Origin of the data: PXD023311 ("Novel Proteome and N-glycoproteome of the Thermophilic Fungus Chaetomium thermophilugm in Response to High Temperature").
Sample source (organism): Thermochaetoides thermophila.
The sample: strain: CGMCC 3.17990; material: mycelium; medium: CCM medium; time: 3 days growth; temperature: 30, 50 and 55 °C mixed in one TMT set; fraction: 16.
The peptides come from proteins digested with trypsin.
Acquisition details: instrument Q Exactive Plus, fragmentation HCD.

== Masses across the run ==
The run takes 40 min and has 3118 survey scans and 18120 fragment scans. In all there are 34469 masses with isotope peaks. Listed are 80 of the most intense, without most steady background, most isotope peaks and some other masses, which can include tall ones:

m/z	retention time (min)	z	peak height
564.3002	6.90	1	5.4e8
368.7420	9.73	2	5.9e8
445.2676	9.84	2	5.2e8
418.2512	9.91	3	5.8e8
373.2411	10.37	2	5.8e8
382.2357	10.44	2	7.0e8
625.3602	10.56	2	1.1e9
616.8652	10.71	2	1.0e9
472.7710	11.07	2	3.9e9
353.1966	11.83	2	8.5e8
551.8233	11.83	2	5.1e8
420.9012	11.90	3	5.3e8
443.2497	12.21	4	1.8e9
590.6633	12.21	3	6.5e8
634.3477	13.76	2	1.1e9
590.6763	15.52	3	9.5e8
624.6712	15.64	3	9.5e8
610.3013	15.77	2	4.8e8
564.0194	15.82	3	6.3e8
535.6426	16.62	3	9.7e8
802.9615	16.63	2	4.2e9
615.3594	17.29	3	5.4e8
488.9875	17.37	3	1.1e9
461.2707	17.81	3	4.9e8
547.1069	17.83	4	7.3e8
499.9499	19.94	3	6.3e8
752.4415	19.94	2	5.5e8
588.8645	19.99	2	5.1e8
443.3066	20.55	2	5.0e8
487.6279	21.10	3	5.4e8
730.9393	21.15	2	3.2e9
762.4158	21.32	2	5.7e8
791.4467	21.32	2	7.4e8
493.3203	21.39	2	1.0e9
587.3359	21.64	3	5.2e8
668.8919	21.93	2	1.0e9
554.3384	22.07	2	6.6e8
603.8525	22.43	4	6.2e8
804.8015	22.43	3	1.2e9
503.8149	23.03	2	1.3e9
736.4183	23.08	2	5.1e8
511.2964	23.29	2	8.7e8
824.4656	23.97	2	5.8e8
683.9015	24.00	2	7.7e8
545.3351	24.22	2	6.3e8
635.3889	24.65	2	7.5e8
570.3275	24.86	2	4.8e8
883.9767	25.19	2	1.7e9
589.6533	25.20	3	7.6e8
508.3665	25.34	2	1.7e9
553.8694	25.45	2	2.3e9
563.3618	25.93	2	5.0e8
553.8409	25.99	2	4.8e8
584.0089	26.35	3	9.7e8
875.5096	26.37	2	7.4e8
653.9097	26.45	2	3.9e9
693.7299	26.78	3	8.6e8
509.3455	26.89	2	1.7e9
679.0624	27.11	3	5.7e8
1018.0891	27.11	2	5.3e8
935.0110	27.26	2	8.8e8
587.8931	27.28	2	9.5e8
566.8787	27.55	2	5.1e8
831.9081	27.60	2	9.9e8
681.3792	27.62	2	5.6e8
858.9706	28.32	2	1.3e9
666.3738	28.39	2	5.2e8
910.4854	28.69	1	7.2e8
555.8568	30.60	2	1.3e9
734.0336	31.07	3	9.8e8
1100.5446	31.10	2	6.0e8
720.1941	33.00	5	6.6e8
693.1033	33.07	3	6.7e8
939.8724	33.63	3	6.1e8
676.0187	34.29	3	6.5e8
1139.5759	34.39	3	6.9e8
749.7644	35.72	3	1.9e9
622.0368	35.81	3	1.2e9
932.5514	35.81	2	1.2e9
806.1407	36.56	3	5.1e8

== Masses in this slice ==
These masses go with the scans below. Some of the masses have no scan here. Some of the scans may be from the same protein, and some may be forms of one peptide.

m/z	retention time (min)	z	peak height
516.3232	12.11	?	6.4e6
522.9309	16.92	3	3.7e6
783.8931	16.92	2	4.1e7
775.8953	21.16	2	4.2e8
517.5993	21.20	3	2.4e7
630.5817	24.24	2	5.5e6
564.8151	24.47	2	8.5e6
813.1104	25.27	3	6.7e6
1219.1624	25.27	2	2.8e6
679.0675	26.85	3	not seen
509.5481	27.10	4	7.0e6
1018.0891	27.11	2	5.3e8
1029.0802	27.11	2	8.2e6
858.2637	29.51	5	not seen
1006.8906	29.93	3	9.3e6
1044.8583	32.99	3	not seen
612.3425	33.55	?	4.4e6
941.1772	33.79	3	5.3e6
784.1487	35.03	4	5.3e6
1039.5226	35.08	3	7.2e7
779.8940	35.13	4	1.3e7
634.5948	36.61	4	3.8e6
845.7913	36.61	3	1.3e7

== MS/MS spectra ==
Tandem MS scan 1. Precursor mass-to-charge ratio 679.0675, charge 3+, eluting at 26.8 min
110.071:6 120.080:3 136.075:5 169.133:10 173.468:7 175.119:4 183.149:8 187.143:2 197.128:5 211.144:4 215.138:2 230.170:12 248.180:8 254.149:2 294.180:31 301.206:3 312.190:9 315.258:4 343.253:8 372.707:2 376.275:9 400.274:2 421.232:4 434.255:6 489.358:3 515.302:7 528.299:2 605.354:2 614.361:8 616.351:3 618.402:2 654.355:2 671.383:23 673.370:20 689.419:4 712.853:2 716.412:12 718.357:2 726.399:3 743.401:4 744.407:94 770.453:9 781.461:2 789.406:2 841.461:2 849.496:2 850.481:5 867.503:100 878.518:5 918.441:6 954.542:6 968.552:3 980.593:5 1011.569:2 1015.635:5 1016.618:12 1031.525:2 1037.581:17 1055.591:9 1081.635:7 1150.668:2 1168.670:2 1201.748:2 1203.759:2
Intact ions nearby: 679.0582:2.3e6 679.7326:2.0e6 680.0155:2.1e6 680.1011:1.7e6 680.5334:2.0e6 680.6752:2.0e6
Best hit: [TMT6plex]-AVDTGAPITIPVGPATLGR
Match probability: 90%
Marked peaks:
175.119  y1
614.361  y6
671.383  y7
770.453  y8
867.503  y9
434.255  y9(2+)
980.593  y10
1081.635  y11
301.206  b1
400.274  b2
515.302  b3
616.351  b4
673.370  b5
744.407  b6
841.461  b7
954.542  b8
1055.591  b9
1168.670  b10
654.355  y7-17
849.496  y9-18
850.481  y9-17
726.399  b6-18
1037.581  b9-18
1150.668  b10-18
716.412  a6
169.133  internal PV-28
183.149  internal PI-28
187.143  internal IT-28
197.128  internal PV
211.144  internal PI
215.138  internal IT
254.149  internal PVG
294.180  internal PIT-18
312.190  internal PIT
230.170  tag ion

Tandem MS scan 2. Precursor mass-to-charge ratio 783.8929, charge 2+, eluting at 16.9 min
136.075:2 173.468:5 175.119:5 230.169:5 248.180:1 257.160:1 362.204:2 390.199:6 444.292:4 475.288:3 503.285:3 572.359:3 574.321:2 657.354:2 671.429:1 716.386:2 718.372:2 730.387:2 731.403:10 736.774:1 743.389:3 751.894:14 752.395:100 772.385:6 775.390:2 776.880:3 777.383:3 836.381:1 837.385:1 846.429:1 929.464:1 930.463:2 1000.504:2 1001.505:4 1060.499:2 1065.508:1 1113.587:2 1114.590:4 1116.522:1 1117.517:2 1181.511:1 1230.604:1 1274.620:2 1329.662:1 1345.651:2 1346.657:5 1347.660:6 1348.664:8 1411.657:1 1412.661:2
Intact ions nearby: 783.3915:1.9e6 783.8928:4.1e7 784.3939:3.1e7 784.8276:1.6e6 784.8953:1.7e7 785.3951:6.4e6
Best hit: [TMT6plex]-C[Carbamidomethyl]IAM[Oxidation]DGTEGLVR
Match probability: 99%
Marked peaks:
175.119  y1
444.292  y4
731.403  y7
846.429  y8
390.199  b1
503.285  b2
574.321  b3
836.381  b5
257.160  y2-17
657.354  y6-17
929.464  y9-64
1000.504  y10-64
1113.587  y11-64
772.385  b5-64
1116.522  b9-64
362.204  a1
475.288  a2
751.894  p-64(2+)
230.169  tag ion
837.385  b5+i

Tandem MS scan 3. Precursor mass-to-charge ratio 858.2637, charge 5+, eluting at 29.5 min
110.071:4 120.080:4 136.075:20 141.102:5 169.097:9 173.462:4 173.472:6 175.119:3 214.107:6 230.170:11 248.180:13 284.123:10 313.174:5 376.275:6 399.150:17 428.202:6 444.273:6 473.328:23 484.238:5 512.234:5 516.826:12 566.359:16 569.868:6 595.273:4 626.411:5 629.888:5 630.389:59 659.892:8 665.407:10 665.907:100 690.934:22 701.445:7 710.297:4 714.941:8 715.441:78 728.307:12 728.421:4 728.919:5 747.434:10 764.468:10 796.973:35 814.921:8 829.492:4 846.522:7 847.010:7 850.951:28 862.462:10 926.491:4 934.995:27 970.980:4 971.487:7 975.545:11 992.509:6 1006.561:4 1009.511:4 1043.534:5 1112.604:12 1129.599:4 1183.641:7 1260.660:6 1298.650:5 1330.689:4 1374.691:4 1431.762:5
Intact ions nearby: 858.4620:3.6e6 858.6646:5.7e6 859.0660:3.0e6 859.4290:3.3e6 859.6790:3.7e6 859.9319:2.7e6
Best hit: [TMT6plex]-K[TMT6plex]GSITSVQAVYVPADDLTDPAPATTFAHLDATTVLSR
Match probability: 99%
Marked peaks:
175.119  y1
747.434  y7
862.462  y8
975.545  y9
1112.604  y10
1183.641  y11
1431.762  y13
850.951  y16(2+)
934.995  y18(2+)
992.509  y19(2+)
1298.650  y25(2+)
516.826  b6(2+)
566.359  b7(2+)
630.389  b8(2+)
665.907  b9(2+)
715.441  b10(2+)
796.973  b11(2+)
926.491  y18-17(2+)
141.102  internal PA-28
169.097  internal PA
284.123  internal PAD
399.150  internal PADD
512.234  internal PADDL
110.071  H immonium
120.080  F immonium
136.075  Y immonium
230.170  tag ion

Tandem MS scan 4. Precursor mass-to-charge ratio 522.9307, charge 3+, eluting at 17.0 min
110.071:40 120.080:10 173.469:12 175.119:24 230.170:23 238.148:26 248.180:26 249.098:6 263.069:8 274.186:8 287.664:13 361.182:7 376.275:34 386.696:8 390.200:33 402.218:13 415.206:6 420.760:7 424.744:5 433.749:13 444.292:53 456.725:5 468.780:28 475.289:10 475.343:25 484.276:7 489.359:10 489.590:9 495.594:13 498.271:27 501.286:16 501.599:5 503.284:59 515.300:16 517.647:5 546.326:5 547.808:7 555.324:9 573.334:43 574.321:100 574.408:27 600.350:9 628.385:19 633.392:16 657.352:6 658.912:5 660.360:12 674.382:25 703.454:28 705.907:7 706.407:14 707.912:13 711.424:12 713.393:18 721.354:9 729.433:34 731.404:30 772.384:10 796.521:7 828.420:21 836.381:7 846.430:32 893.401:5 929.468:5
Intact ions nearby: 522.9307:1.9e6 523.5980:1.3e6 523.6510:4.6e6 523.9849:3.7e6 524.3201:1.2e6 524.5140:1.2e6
Same neutral mass as scan 2, in a different charge state and at about the same time. The peaks in common include scan 2's b1, b2, b3, b5, y1, y4, y7 and y8.
Best hit: [TMT6plex]-C[Carbamidomethyl]IAM[Oxidation]DGTEGLVR
Match probability: 99%
Marked peaks:
175.119  y1
274.186  y2
444.292  y4
573.334  y5
674.382  y6
731.404  y7
846.430  y8
390.200  b1
503.284  b2
574.321  b3
721.354  b4
836.381  b5
893.401  b6
555.324  y5-18
657.352  y6-17
713.393  y7-18
828.420  y8-18
415.206  y8-17(2+)
929.468  y9-64
772.384  b5-64
475.289  a2
546.326  a3
501.599  p-64(3+)
263.069  internal M[Oxidation]D
230.170  tag ion

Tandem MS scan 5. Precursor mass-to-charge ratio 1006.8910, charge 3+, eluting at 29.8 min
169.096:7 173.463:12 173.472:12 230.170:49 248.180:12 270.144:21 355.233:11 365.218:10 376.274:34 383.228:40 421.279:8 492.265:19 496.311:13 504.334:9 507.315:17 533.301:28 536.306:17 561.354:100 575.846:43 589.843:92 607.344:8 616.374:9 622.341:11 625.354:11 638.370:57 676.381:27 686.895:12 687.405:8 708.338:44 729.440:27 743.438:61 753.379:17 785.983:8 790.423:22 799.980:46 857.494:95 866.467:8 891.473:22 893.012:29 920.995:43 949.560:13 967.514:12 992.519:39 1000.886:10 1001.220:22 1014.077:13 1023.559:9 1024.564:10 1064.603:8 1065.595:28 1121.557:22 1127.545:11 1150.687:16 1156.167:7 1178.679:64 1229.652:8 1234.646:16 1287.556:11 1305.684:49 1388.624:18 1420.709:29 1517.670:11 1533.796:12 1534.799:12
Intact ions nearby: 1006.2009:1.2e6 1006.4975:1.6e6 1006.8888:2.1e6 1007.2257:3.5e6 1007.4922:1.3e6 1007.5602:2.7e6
Best hit: [TMT6plex]-FDTDK[TMT6plex]LPPILNALETTNN[Deamidated]GQK[TMT6plex] isolated at M+1
Match probability: 90%
Marked peaks:
376.274  y1
504.334  y2
561.354  y3
676.381  y4
790.423  y5
891.473  y6
992.519  y7
1121.557  y8
1234.646  y9
1305.684  y10
492.265  b2
708.338  b4
1065.595  b5
533.301  b5(2+)
1178.679  b6
589.843  b6(2+)
638.370  b7(2+)
686.895  b8(2+)
743.438  b9(2+)
799.980  b10(2+)
1150.687  a6
1000.886  p-17(3+)
421.279  internal LPPI
230.170  tag ion
1001.220  p-17(3+)+i

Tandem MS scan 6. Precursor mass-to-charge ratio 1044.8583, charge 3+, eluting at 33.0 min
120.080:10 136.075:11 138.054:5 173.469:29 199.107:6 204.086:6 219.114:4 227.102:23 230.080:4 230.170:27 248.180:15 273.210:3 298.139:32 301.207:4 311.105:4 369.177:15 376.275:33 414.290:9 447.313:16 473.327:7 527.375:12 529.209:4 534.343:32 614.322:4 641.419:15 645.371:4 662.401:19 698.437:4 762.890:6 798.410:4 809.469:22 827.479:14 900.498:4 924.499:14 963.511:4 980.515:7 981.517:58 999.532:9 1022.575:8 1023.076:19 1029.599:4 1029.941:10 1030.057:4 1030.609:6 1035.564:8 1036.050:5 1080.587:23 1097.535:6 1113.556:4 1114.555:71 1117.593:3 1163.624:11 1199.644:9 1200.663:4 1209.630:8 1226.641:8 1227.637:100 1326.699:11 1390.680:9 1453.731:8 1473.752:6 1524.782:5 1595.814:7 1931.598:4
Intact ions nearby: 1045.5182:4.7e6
Best hit: [TMT6plex]-AILNGEGDDLPEAAFYM[Oxidation]VGDFQSAK[TMT6plex]
Match probability: 60%
Lower-ranked matches: [TMT6plex]-AILNGEGDDLPEAAFM[Oxidation]YVGDFQSAK[TMT6plex] - 35%
These differ by one swap of neighbours.
Marked peaks for the first candidate:
376.275  y1
447.313  y2
534.343  y3
662.401  y4
809.469  y5
924.499  y6
981.517  y7
1080.587  y8
1390.680  y10
301.207  b1
414.290  b2
527.375  b3
641.419  b4
698.437  b5
827.479  b6
999.532  b8
1114.555  b9
1227.637  b10
1453.731  b12
1524.782  b13
1595.814  b14
645.371  y4-17
963.511  y7-18
1163.624  y9-64
1473.752  y11-64
1097.535  b9-17
1209.630  b10-18
273.210  a1
1199.644  a10
199.107  internal PE-28
219.114  internal AF
227.102  internal PE
298.139  internal PEA
311.105  internal YM[Oxidation]
369.177  internal PEAA
529.209  internal AFYM[Oxidation]
120.080  F immonium
136.075  Y immonium
230.170  tag ion

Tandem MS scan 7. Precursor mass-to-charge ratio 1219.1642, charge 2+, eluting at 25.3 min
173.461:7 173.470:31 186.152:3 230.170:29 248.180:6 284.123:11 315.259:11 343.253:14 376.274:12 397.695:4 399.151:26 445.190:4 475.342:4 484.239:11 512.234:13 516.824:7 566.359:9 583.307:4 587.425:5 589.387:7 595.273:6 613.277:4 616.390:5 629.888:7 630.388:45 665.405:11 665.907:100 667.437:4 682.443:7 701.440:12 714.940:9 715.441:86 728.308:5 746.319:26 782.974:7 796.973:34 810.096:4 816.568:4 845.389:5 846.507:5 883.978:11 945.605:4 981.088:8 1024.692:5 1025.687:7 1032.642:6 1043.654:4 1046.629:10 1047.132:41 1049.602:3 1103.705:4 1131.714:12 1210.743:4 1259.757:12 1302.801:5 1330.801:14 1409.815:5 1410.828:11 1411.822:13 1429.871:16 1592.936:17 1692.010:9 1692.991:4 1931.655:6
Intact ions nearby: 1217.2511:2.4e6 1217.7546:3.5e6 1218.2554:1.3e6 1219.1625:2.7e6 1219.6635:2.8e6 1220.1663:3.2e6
Compared with scan 3, this peptide measures about 1849.97 Da lighter. Shared peaks include scan 3's b9(2+), b10(2+) and b11(2+).
Best hit: [TMT6plex]-K[TMT6plex]GSITSVQAVYVPADDLTD
Match probability: 99%
Marked peaks:
746.319  y7
845.389  y8
587.425  b1
945.605  b5
1032.642  b6
1131.714  b7
1259.757  b8
1330.801  b9
665.907  b9(2+)
1429.871  b10
715.441  b10(2+)
1592.936  b11
796.973  b11(2+)
1692.010  b12
846.507  b12(2+)
445.190  y4-18
728.308  y7-18
284.123  internal PAD
399.151  internal PADD
512.234  internal PADDL
613.277  internal PADDLT
230.170  tag ion

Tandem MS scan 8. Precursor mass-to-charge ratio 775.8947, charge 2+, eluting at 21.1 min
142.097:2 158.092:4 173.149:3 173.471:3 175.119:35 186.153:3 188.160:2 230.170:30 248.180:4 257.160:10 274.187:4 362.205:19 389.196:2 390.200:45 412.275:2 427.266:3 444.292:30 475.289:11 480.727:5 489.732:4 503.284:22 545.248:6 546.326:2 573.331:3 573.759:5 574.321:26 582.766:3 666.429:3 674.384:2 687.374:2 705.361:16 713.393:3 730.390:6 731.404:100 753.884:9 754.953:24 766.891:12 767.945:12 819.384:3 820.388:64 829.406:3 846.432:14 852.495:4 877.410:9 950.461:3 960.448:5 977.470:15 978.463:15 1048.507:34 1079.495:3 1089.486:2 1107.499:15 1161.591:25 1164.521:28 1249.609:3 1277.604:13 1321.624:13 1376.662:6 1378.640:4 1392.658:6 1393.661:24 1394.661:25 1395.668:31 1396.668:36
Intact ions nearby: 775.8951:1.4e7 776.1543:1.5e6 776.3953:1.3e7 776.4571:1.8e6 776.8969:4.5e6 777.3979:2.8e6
Compared with scan 4, this peptide measures about 16.00 Da lighter. The peaks in common include that scan's b3, y1, y2, y4, y5, y6, y7 and y8. Shifted by that mass: scan 4's b4 to 705.361, b5 to 820.388, b6 to 877.410.
Best hit: [TMT6plex]-C[Carbamidomethyl]IAMDGTEGLVR
Match probability: 99%
Marked peaks:
175.119  y1
274.187  y2
444.292  y4
573.331  y5
674.384  y6
731.404  y7
846.432  y8
977.470  y9
1048.507  y10
1161.591  y11
390.200  b1
503.284  b2
574.321  b3
705.361  b4
820.388  b5
877.410  b6
978.463  b7
1107.499  b8
1164.521  b9
1277.604  b10
1376.662  b11
158.092  y1-17
257.160  y2-17
427.266  y4-17
713.393  y7-18
829.406  y8-17
480.727  y9-17(2+)
960.448  b7-18
1089.486  b8-18
362.205  a1
475.289  a2
546.326  a3
950.461  a7
1249.609  a10
766.891  p-18(2+)
230.170  tag ion

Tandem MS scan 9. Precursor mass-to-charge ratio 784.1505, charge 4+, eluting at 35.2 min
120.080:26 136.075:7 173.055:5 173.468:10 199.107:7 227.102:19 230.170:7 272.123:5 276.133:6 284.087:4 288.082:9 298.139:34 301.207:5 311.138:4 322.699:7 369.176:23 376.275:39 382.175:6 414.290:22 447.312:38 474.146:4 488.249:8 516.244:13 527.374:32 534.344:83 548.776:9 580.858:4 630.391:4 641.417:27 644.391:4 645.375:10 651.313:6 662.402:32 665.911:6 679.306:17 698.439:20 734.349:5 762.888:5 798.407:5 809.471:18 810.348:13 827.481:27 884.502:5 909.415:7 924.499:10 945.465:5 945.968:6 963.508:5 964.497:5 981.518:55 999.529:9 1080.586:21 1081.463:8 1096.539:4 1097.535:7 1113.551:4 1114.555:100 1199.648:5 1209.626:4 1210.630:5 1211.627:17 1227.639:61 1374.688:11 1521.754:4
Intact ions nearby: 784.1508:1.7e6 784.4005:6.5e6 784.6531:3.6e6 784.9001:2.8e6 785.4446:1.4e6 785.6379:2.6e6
Best hit: [TMT6plex]-AILNGEGDDLP[Oxidation]EAAFYMVGDFQSAK[TMT6plex] isolated at M+1
Match probability: 45%
Lower-ranked matches: [TMT6plex]-AILNGEGDDLPEAAFYM[Oxidation]VGDFQSAK[TMT6plex] isolated at M+1 - 40%
Too few site-determining ions to place the modification firmly.
Marked peaks for the first candidate:
376.275  y1
447.312  y2
534.344  y3
662.402  y4
809.471  y5
924.499  y6
981.518  y7
1080.586  y8
1211.627  y9
1374.688  y10
1521.754  y11
301.207  b1
414.290  b2
527.374  b3
641.417  b4
698.439  b5
827.481  b6
884.502  b7
999.529  b8
1114.555  b9
1227.639  b10
644.391  y4-18
645.375  y4-17
322.699  y4-18(2+)
963.508  y7-18
964.497  y7-17
1096.539  b9-18
1097.535  b9-17
1209.626  b10-18
1199.648  a10
173.055  internal GD
272.123  internal EAA
276.133  internal FQ
288.082  internal GDD
311.138  internal FY
382.175  internal AFY
120.080  F immonium
136.075  Y immonium
230.170  tag ion
1210.630  b10-18+i

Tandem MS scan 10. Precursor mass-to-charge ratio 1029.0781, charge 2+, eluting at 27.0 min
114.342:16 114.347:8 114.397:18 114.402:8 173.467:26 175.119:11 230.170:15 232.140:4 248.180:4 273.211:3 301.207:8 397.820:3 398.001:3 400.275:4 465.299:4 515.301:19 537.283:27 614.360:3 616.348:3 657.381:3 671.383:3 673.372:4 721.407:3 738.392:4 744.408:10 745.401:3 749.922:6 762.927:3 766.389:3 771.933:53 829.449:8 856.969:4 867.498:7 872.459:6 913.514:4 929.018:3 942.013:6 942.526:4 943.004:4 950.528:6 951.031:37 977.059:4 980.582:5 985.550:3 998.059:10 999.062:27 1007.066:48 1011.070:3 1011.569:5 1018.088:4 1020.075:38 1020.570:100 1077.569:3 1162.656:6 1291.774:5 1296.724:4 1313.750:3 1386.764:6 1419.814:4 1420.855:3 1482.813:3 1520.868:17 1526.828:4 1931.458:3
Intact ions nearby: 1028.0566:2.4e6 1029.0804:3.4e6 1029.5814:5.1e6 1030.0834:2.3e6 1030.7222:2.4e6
Best hit: no peptide assigned

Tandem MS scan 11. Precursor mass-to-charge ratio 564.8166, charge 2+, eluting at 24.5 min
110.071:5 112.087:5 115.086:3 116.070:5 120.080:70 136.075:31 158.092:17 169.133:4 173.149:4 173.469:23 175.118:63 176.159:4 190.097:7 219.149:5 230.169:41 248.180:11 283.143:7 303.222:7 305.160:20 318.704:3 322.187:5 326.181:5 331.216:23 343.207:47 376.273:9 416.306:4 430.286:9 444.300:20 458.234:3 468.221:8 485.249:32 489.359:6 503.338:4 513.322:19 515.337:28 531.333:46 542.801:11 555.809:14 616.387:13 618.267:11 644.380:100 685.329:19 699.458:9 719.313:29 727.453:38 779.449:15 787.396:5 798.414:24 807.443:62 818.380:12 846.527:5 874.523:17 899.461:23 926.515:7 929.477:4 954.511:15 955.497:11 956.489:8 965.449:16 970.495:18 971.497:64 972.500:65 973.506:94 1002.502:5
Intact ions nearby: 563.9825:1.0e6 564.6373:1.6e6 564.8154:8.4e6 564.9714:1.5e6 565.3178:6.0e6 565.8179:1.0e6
Best hit: [TMT6plex]-TIAEYFR
Match probability: 99%
Marked peaks:
175.118  y1
322.187  y2
485.249  y3
685.329  y5
798.414  y6
331.216  b1
444.300  b2
515.337  b3
644.380  b4
807.443  b5
954.511  b6
158.092  y1-17
305.160  y2-17
468.221  y3-17
303.222  a1
416.306  a2
616.387  a4
779.449  a5
926.515  a6
555.809  p-18(2+)
112.087  R-17 immonium
120.080  F immonium
136.075  Y immonium
230.169  tag ion

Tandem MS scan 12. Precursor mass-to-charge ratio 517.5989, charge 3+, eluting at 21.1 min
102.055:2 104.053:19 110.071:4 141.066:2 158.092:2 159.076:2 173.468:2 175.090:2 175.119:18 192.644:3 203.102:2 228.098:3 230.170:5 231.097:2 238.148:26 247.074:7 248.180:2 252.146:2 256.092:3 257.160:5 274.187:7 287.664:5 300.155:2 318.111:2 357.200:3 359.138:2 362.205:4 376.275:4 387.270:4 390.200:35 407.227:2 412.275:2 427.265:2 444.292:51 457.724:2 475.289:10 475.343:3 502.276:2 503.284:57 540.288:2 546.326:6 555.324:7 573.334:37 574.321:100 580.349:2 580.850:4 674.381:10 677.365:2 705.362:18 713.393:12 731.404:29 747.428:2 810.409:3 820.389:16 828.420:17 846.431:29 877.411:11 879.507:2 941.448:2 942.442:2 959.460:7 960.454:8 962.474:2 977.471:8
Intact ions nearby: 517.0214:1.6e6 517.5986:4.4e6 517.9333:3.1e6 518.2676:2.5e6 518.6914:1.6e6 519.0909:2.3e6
Same neutral mass as scan 8, at another charge and at about the same time. The peaks in common include that scan's y1, y2, y4, y5, y6, y7, y8 and y9.
Best hit: [TMT6plex]-C[Carbamidomethyl]IAMDGTEGLVR
Match probability: 99%
Marked peaks:
175.119  y1
274.187  y2
387.270  y3
444.292  y4
573.334  y5
674.381  y6
731.404  y7
846.431  y8
977.471  y9
390.200  b1
503.284  b2
574.321  b3
705.362  b4
820.389  b5
877.411  b6
158.092  y1-17
257.160  y2-17
427.265  y4-17
555.324  y5-18
713.393  y7-18
357.200  y7-18(2+)
828.420  y8-18
959.460  y9-18
960.454  b7-18
362.205  a1
475.289  a2
546.326  a3
677.365  a4
141.066  internal GT-18
159.076  internal GT
203.102  internal TE-28
231.097  internal TE
247.074  internal MD
300.155  internal EGL
318.111  internal AMD
102.055  E immonium
104.053  M immonium
230.170  tag ion

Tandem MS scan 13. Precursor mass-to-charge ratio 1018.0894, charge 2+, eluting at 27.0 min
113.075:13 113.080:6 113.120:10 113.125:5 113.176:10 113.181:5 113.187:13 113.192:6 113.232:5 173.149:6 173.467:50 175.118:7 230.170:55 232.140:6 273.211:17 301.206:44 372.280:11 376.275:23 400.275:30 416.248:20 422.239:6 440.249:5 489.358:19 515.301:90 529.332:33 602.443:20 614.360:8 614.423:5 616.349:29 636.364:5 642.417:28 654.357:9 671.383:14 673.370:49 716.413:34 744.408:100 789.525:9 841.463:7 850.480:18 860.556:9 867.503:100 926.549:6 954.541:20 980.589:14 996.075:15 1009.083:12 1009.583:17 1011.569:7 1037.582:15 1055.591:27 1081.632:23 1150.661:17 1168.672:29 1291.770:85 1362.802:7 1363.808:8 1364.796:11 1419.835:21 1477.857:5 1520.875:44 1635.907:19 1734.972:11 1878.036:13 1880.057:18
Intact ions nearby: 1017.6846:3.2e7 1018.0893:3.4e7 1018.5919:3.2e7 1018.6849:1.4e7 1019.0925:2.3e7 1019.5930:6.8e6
The same neutral mass as scan 1, at another charge and at about the same time. Shared peaks include that scan's b9, b10, y1, y6, y7, y9, y10 and y11.
Best hit: [TMT6plex]-AVDTGAPITIPVGPATLGR
Match probability: 99%
Marked peaks:
175.118  y1
232.140  y2
614.360  y6
671.383  y7
867.503  y9
980.589  y10
1081.632  y11
1291.770  y13
1362.802  y14
1419.835  y15
1520.875  y16
1635.907  y17
1734.972  y18
301.206  b1
400.275  b2
515.301  b3
616.349  b4
673.370  b5
744.408  b6
841.463  b7
954.541  b8
1055.591  b9
1168.672  b10
1364.796  b12
654.357  y7-17
850.480  y9-17
1037.582  b9-18
1150.661  b10-18
273.211  a1
372.280  a2
716.413  a6
926.549  a8
1009.083  p-18(2+)
1009.583  p-17(2+)
422.239  internal PVGPA
440.249  internal PATLG
230.170  tag ion
1363.808  y14+i

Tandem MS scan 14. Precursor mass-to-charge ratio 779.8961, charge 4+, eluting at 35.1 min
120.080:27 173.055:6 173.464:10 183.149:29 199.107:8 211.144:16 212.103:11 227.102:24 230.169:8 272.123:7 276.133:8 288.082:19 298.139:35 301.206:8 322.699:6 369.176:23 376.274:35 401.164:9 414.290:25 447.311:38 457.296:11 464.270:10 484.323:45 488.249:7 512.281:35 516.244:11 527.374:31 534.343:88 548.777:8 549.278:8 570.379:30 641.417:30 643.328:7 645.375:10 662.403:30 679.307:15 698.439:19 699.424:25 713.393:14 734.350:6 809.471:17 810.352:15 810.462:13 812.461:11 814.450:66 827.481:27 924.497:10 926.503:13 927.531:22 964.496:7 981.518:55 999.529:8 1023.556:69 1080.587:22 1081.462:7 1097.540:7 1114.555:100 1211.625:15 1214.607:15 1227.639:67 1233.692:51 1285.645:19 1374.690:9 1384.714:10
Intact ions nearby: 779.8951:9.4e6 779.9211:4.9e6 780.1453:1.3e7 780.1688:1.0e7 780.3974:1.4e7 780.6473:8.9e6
Best hit: [TMT6plex]-AILNGEGDDLPEAAFYMVGDFQSAK[TMT6plex]
Match probability: 99%
Marked peaks:
376.274  y1
447.311  y2
534.343  y3
662.403  y4
809.471  y5
924.497  y6
981.518  y7
1080.587  y8
1211.625  y9
1374.690  y10
301.206  b1
414.290  b2
527.374  b3
641.417  b4
698.439  b5
827.481  b6
999.529  b8
1114.555  b9
1227.639  b10
645.375  y4-17
322.699  y4-18(2+)
964.496  y7-17
810.462  b6-17
173.055  internal GD
183.149  internal LP-28
199.107  internal PE-28
211.144  internal LP
227.102  internal PE
272.123  internal EAA
276.133  internal FQ
288.082  internal GDD
298.139  internal PEA
369.176  internal PEAA
401.164  internal GDDL
516.244  internal PEAAF
679.307  internal PEAAFY
120.080  F immonium
230.169  tag ion

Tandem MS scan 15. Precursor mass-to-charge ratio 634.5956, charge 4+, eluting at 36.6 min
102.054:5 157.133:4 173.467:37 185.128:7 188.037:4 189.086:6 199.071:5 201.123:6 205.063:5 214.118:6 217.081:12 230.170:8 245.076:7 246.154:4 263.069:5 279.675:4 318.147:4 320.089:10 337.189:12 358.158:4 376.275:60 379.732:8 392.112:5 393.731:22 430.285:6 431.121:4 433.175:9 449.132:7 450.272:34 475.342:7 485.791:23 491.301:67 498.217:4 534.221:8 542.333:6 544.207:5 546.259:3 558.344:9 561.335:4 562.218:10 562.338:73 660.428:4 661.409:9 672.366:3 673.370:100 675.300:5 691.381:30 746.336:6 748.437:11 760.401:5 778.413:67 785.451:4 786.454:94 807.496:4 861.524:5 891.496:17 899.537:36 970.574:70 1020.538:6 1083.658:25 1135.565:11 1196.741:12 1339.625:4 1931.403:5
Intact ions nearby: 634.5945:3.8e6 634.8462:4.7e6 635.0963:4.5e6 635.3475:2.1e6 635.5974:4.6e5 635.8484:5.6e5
Best hit: [TMT6plex]-SLQDIIAILGM[Oxidation]DELSEADK[TMT6plex]
Match probability: 99%
Marked peaks:
376.275  y1
491.301  y2
246.154  y2(2+)
562.338  y3
691.381  y4
778.413  y5
891.496  y6
1020.538  y7
1135.565  y8
1339.625  y10
430.285  b2
558.344  b3
673.370  b4
786.454  b5
899.537  b6
970.574  b7
1083.658  b8
1196.741  b9
337.189  y4-18(2+)
760.401  y5-18
157.133  internal IA-28
185.128  internal IA
189.086  internal SE-28
199.071  internal SE-18
201.123  internal LS
205.063  internal GM[Oxidation]
217.081  internal SE
245.076  internal DE
263.069  internal M[Oxidation]D
318.147  internal LGM[Oxidation]
320.089  internal GM[Oxidation]D
358.158  internal DEL
392.112  internal M[Oxidation]DE
433.175  internal LGM[Oxidation]D
449.132  internal GM[Oxidation]DE
102.054  E immonium
230.170  tag ion

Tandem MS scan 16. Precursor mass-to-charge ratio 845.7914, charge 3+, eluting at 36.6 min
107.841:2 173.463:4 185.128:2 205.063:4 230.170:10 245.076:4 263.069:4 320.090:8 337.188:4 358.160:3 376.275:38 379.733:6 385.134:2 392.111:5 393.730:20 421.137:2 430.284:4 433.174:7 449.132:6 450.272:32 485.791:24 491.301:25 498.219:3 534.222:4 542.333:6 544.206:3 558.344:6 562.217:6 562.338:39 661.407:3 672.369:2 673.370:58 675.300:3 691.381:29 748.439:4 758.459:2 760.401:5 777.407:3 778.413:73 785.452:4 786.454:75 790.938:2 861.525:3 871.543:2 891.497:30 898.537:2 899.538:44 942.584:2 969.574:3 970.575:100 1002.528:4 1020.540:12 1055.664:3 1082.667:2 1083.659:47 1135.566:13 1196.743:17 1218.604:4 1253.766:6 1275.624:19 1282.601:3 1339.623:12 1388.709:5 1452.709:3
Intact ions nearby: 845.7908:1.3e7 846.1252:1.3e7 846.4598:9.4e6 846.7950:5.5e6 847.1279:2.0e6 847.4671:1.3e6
The same neutral mass as scan 15, in a different charge state and at about the same time. The peaks in common include that scan's y2, y3, y4, y5, y6, y7, y8 and y10.
Best hit: [TMT6plex]-SLQDIIAILGM[Oxidation]DELSEADK[TMT6plex]
Match probability: 99%
Marked peaks:
376.275  y1
491.301  y2
562.338  y3
691.381  y4
778.413  y5
891.497  y6
1020.540  y7
1135.566  y8
1282.601  y9
1339.623  y10
1452.709  y11
430.284  b2
558.344  b3
673.370  b4
786.454  b5
899.538  b6
970.575  b7
1083.659  b8
1196.743  b9
1253.766  b10
337.188  y4-18(2+)
760.401  y5-18
1002.528  y7-18
1218.604  y9-64
1275.624  y10-64
1388.709  y11-64
758.459  a5
871.543  a6
942.584  a7
1055.664  a8
185.128  internal IA
205.063  internal GM[Oxidation]
245.076  internal DE
263.069  internal M[Oxidation]D
320.090  internal GM[Oxidation]D
358.160  internal DEL
392.111  internal M[Oxidation]DE
433.174  internal LGM[Oxidation]D
449.132  internal GM[Oxidation]DE
230.170  tag ion

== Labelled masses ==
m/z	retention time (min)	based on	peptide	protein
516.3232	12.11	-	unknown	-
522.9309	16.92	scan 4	[TMT6plex]-C[Carbamidomethyl]IAM[Oxidation]DGTEGLVR	ATP synthase subunit beta (G0RYC9)
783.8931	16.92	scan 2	[TMT6plex]-C[Carbamidomethyl]IAM[Oxidation]DGTEGLVR	ATP synthase subunit beta (G0RYC9)
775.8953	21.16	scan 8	[TMT6plex]-C[Carbamidomethyl]IAMDGTEGLVR	ATP synthase subunit beta (G0RYC9)
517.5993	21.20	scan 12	[TMT6plex]-C[Carbamidomethyl]IAMDGTEGLVR	ATP synthase subunit beta (G0RYC9)
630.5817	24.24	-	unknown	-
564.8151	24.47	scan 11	[TMT6plex]-TIAEYFR	ATP synthase subunit beta (G0RYC9)
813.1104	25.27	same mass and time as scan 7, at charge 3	[TMT6plex]-K[TMT6plex]GSITSVQAVYVPADDLTD	ATP synthase subunit beta (G0RYC9)
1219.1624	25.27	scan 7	[TMT6plex]-K[TMT6plex]GSITSVQAVYVPADDLTD	ATP synthase subunit beta (G0RYC9)
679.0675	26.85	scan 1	[TMT6plex]-AVDTGAPITIPVGPATLGR	ATP synthase subunit beta (G0RYC9)
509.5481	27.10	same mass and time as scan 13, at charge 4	[TMT6plex]-AVDTGAPITIPVGPATLGR	ATP synthase subunit beta (G0RYC9)
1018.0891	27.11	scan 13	[TMT6plex]-AVDTGAPITIPVGPATLGR	ATP synthase subunit beta (G0RYC9)
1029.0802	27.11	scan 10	unknown	-
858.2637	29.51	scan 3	[TMT6plex]-K[TMT6plex]GSITSVQAVYVPADDLTDPAPATTFAHLDATTVLSR	ATP synthase subunit beta (G0RYC9)
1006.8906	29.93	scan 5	[TMT6plex]-FDTDK[TMT6plex]LPPILNALETTNN[Deamidated]GQK[TMT6plex] isolated at M+1	ATP synthase subunit beta (G0RYC9)
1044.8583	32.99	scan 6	[TMT6plex]-AILNGEGDDLPEAAFYM[Oxidation]VGDFQSAK[TMT6plex] (uncertain)	ATP synthase subunit beta (G0RYC9), if the peptide is right
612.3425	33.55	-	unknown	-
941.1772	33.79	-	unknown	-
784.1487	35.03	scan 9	[TMT6plex]-AILNGEGDDLP[Oxidation]EAAFYMVGDFQSAK[TMT6plex] isolated at M+1 (site uncertain)	ATP synthase subunit beta (G0RYC9)
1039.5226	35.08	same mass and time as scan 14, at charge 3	[TMT6plex]-AILNGEGDDLPEAAFYMVGDFQSAK[TMT6plex]	ATP synthase subunit beta (G0RYC9)
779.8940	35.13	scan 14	[TMT6plex]-AILNGEGDDLPEAAFYMVGDFQSAK[TMT6plex]	ATP synthase subunit beta (G0RYC9)
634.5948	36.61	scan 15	[TMT6plex]-SLQDIIAILGM[Oxidation]DELSEADK[TMT6plex]	ATP synthase subunit beta (G0RYC9)
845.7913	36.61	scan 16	[TMT6plex]-SLQDIIAILGM[Oxidation]DELSEADK[TMT6plex]	ATP synthase subunit beta (G0RYC9)

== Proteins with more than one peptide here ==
- Scans 1, 2, 3, 4, 5, 7, 8, 9, 11, 12, 13, 14, 15 and 16: 8 peptides of ATP synthase subunit beta (CTHT_0006240, G0RYC9, Chaetomium thermophilum). These scans cover residues 67-87, 103-114, 118-136, 280-286, 343-379, 425-443 and 485-509 of its 524 residues. Scan 6 may belong here too.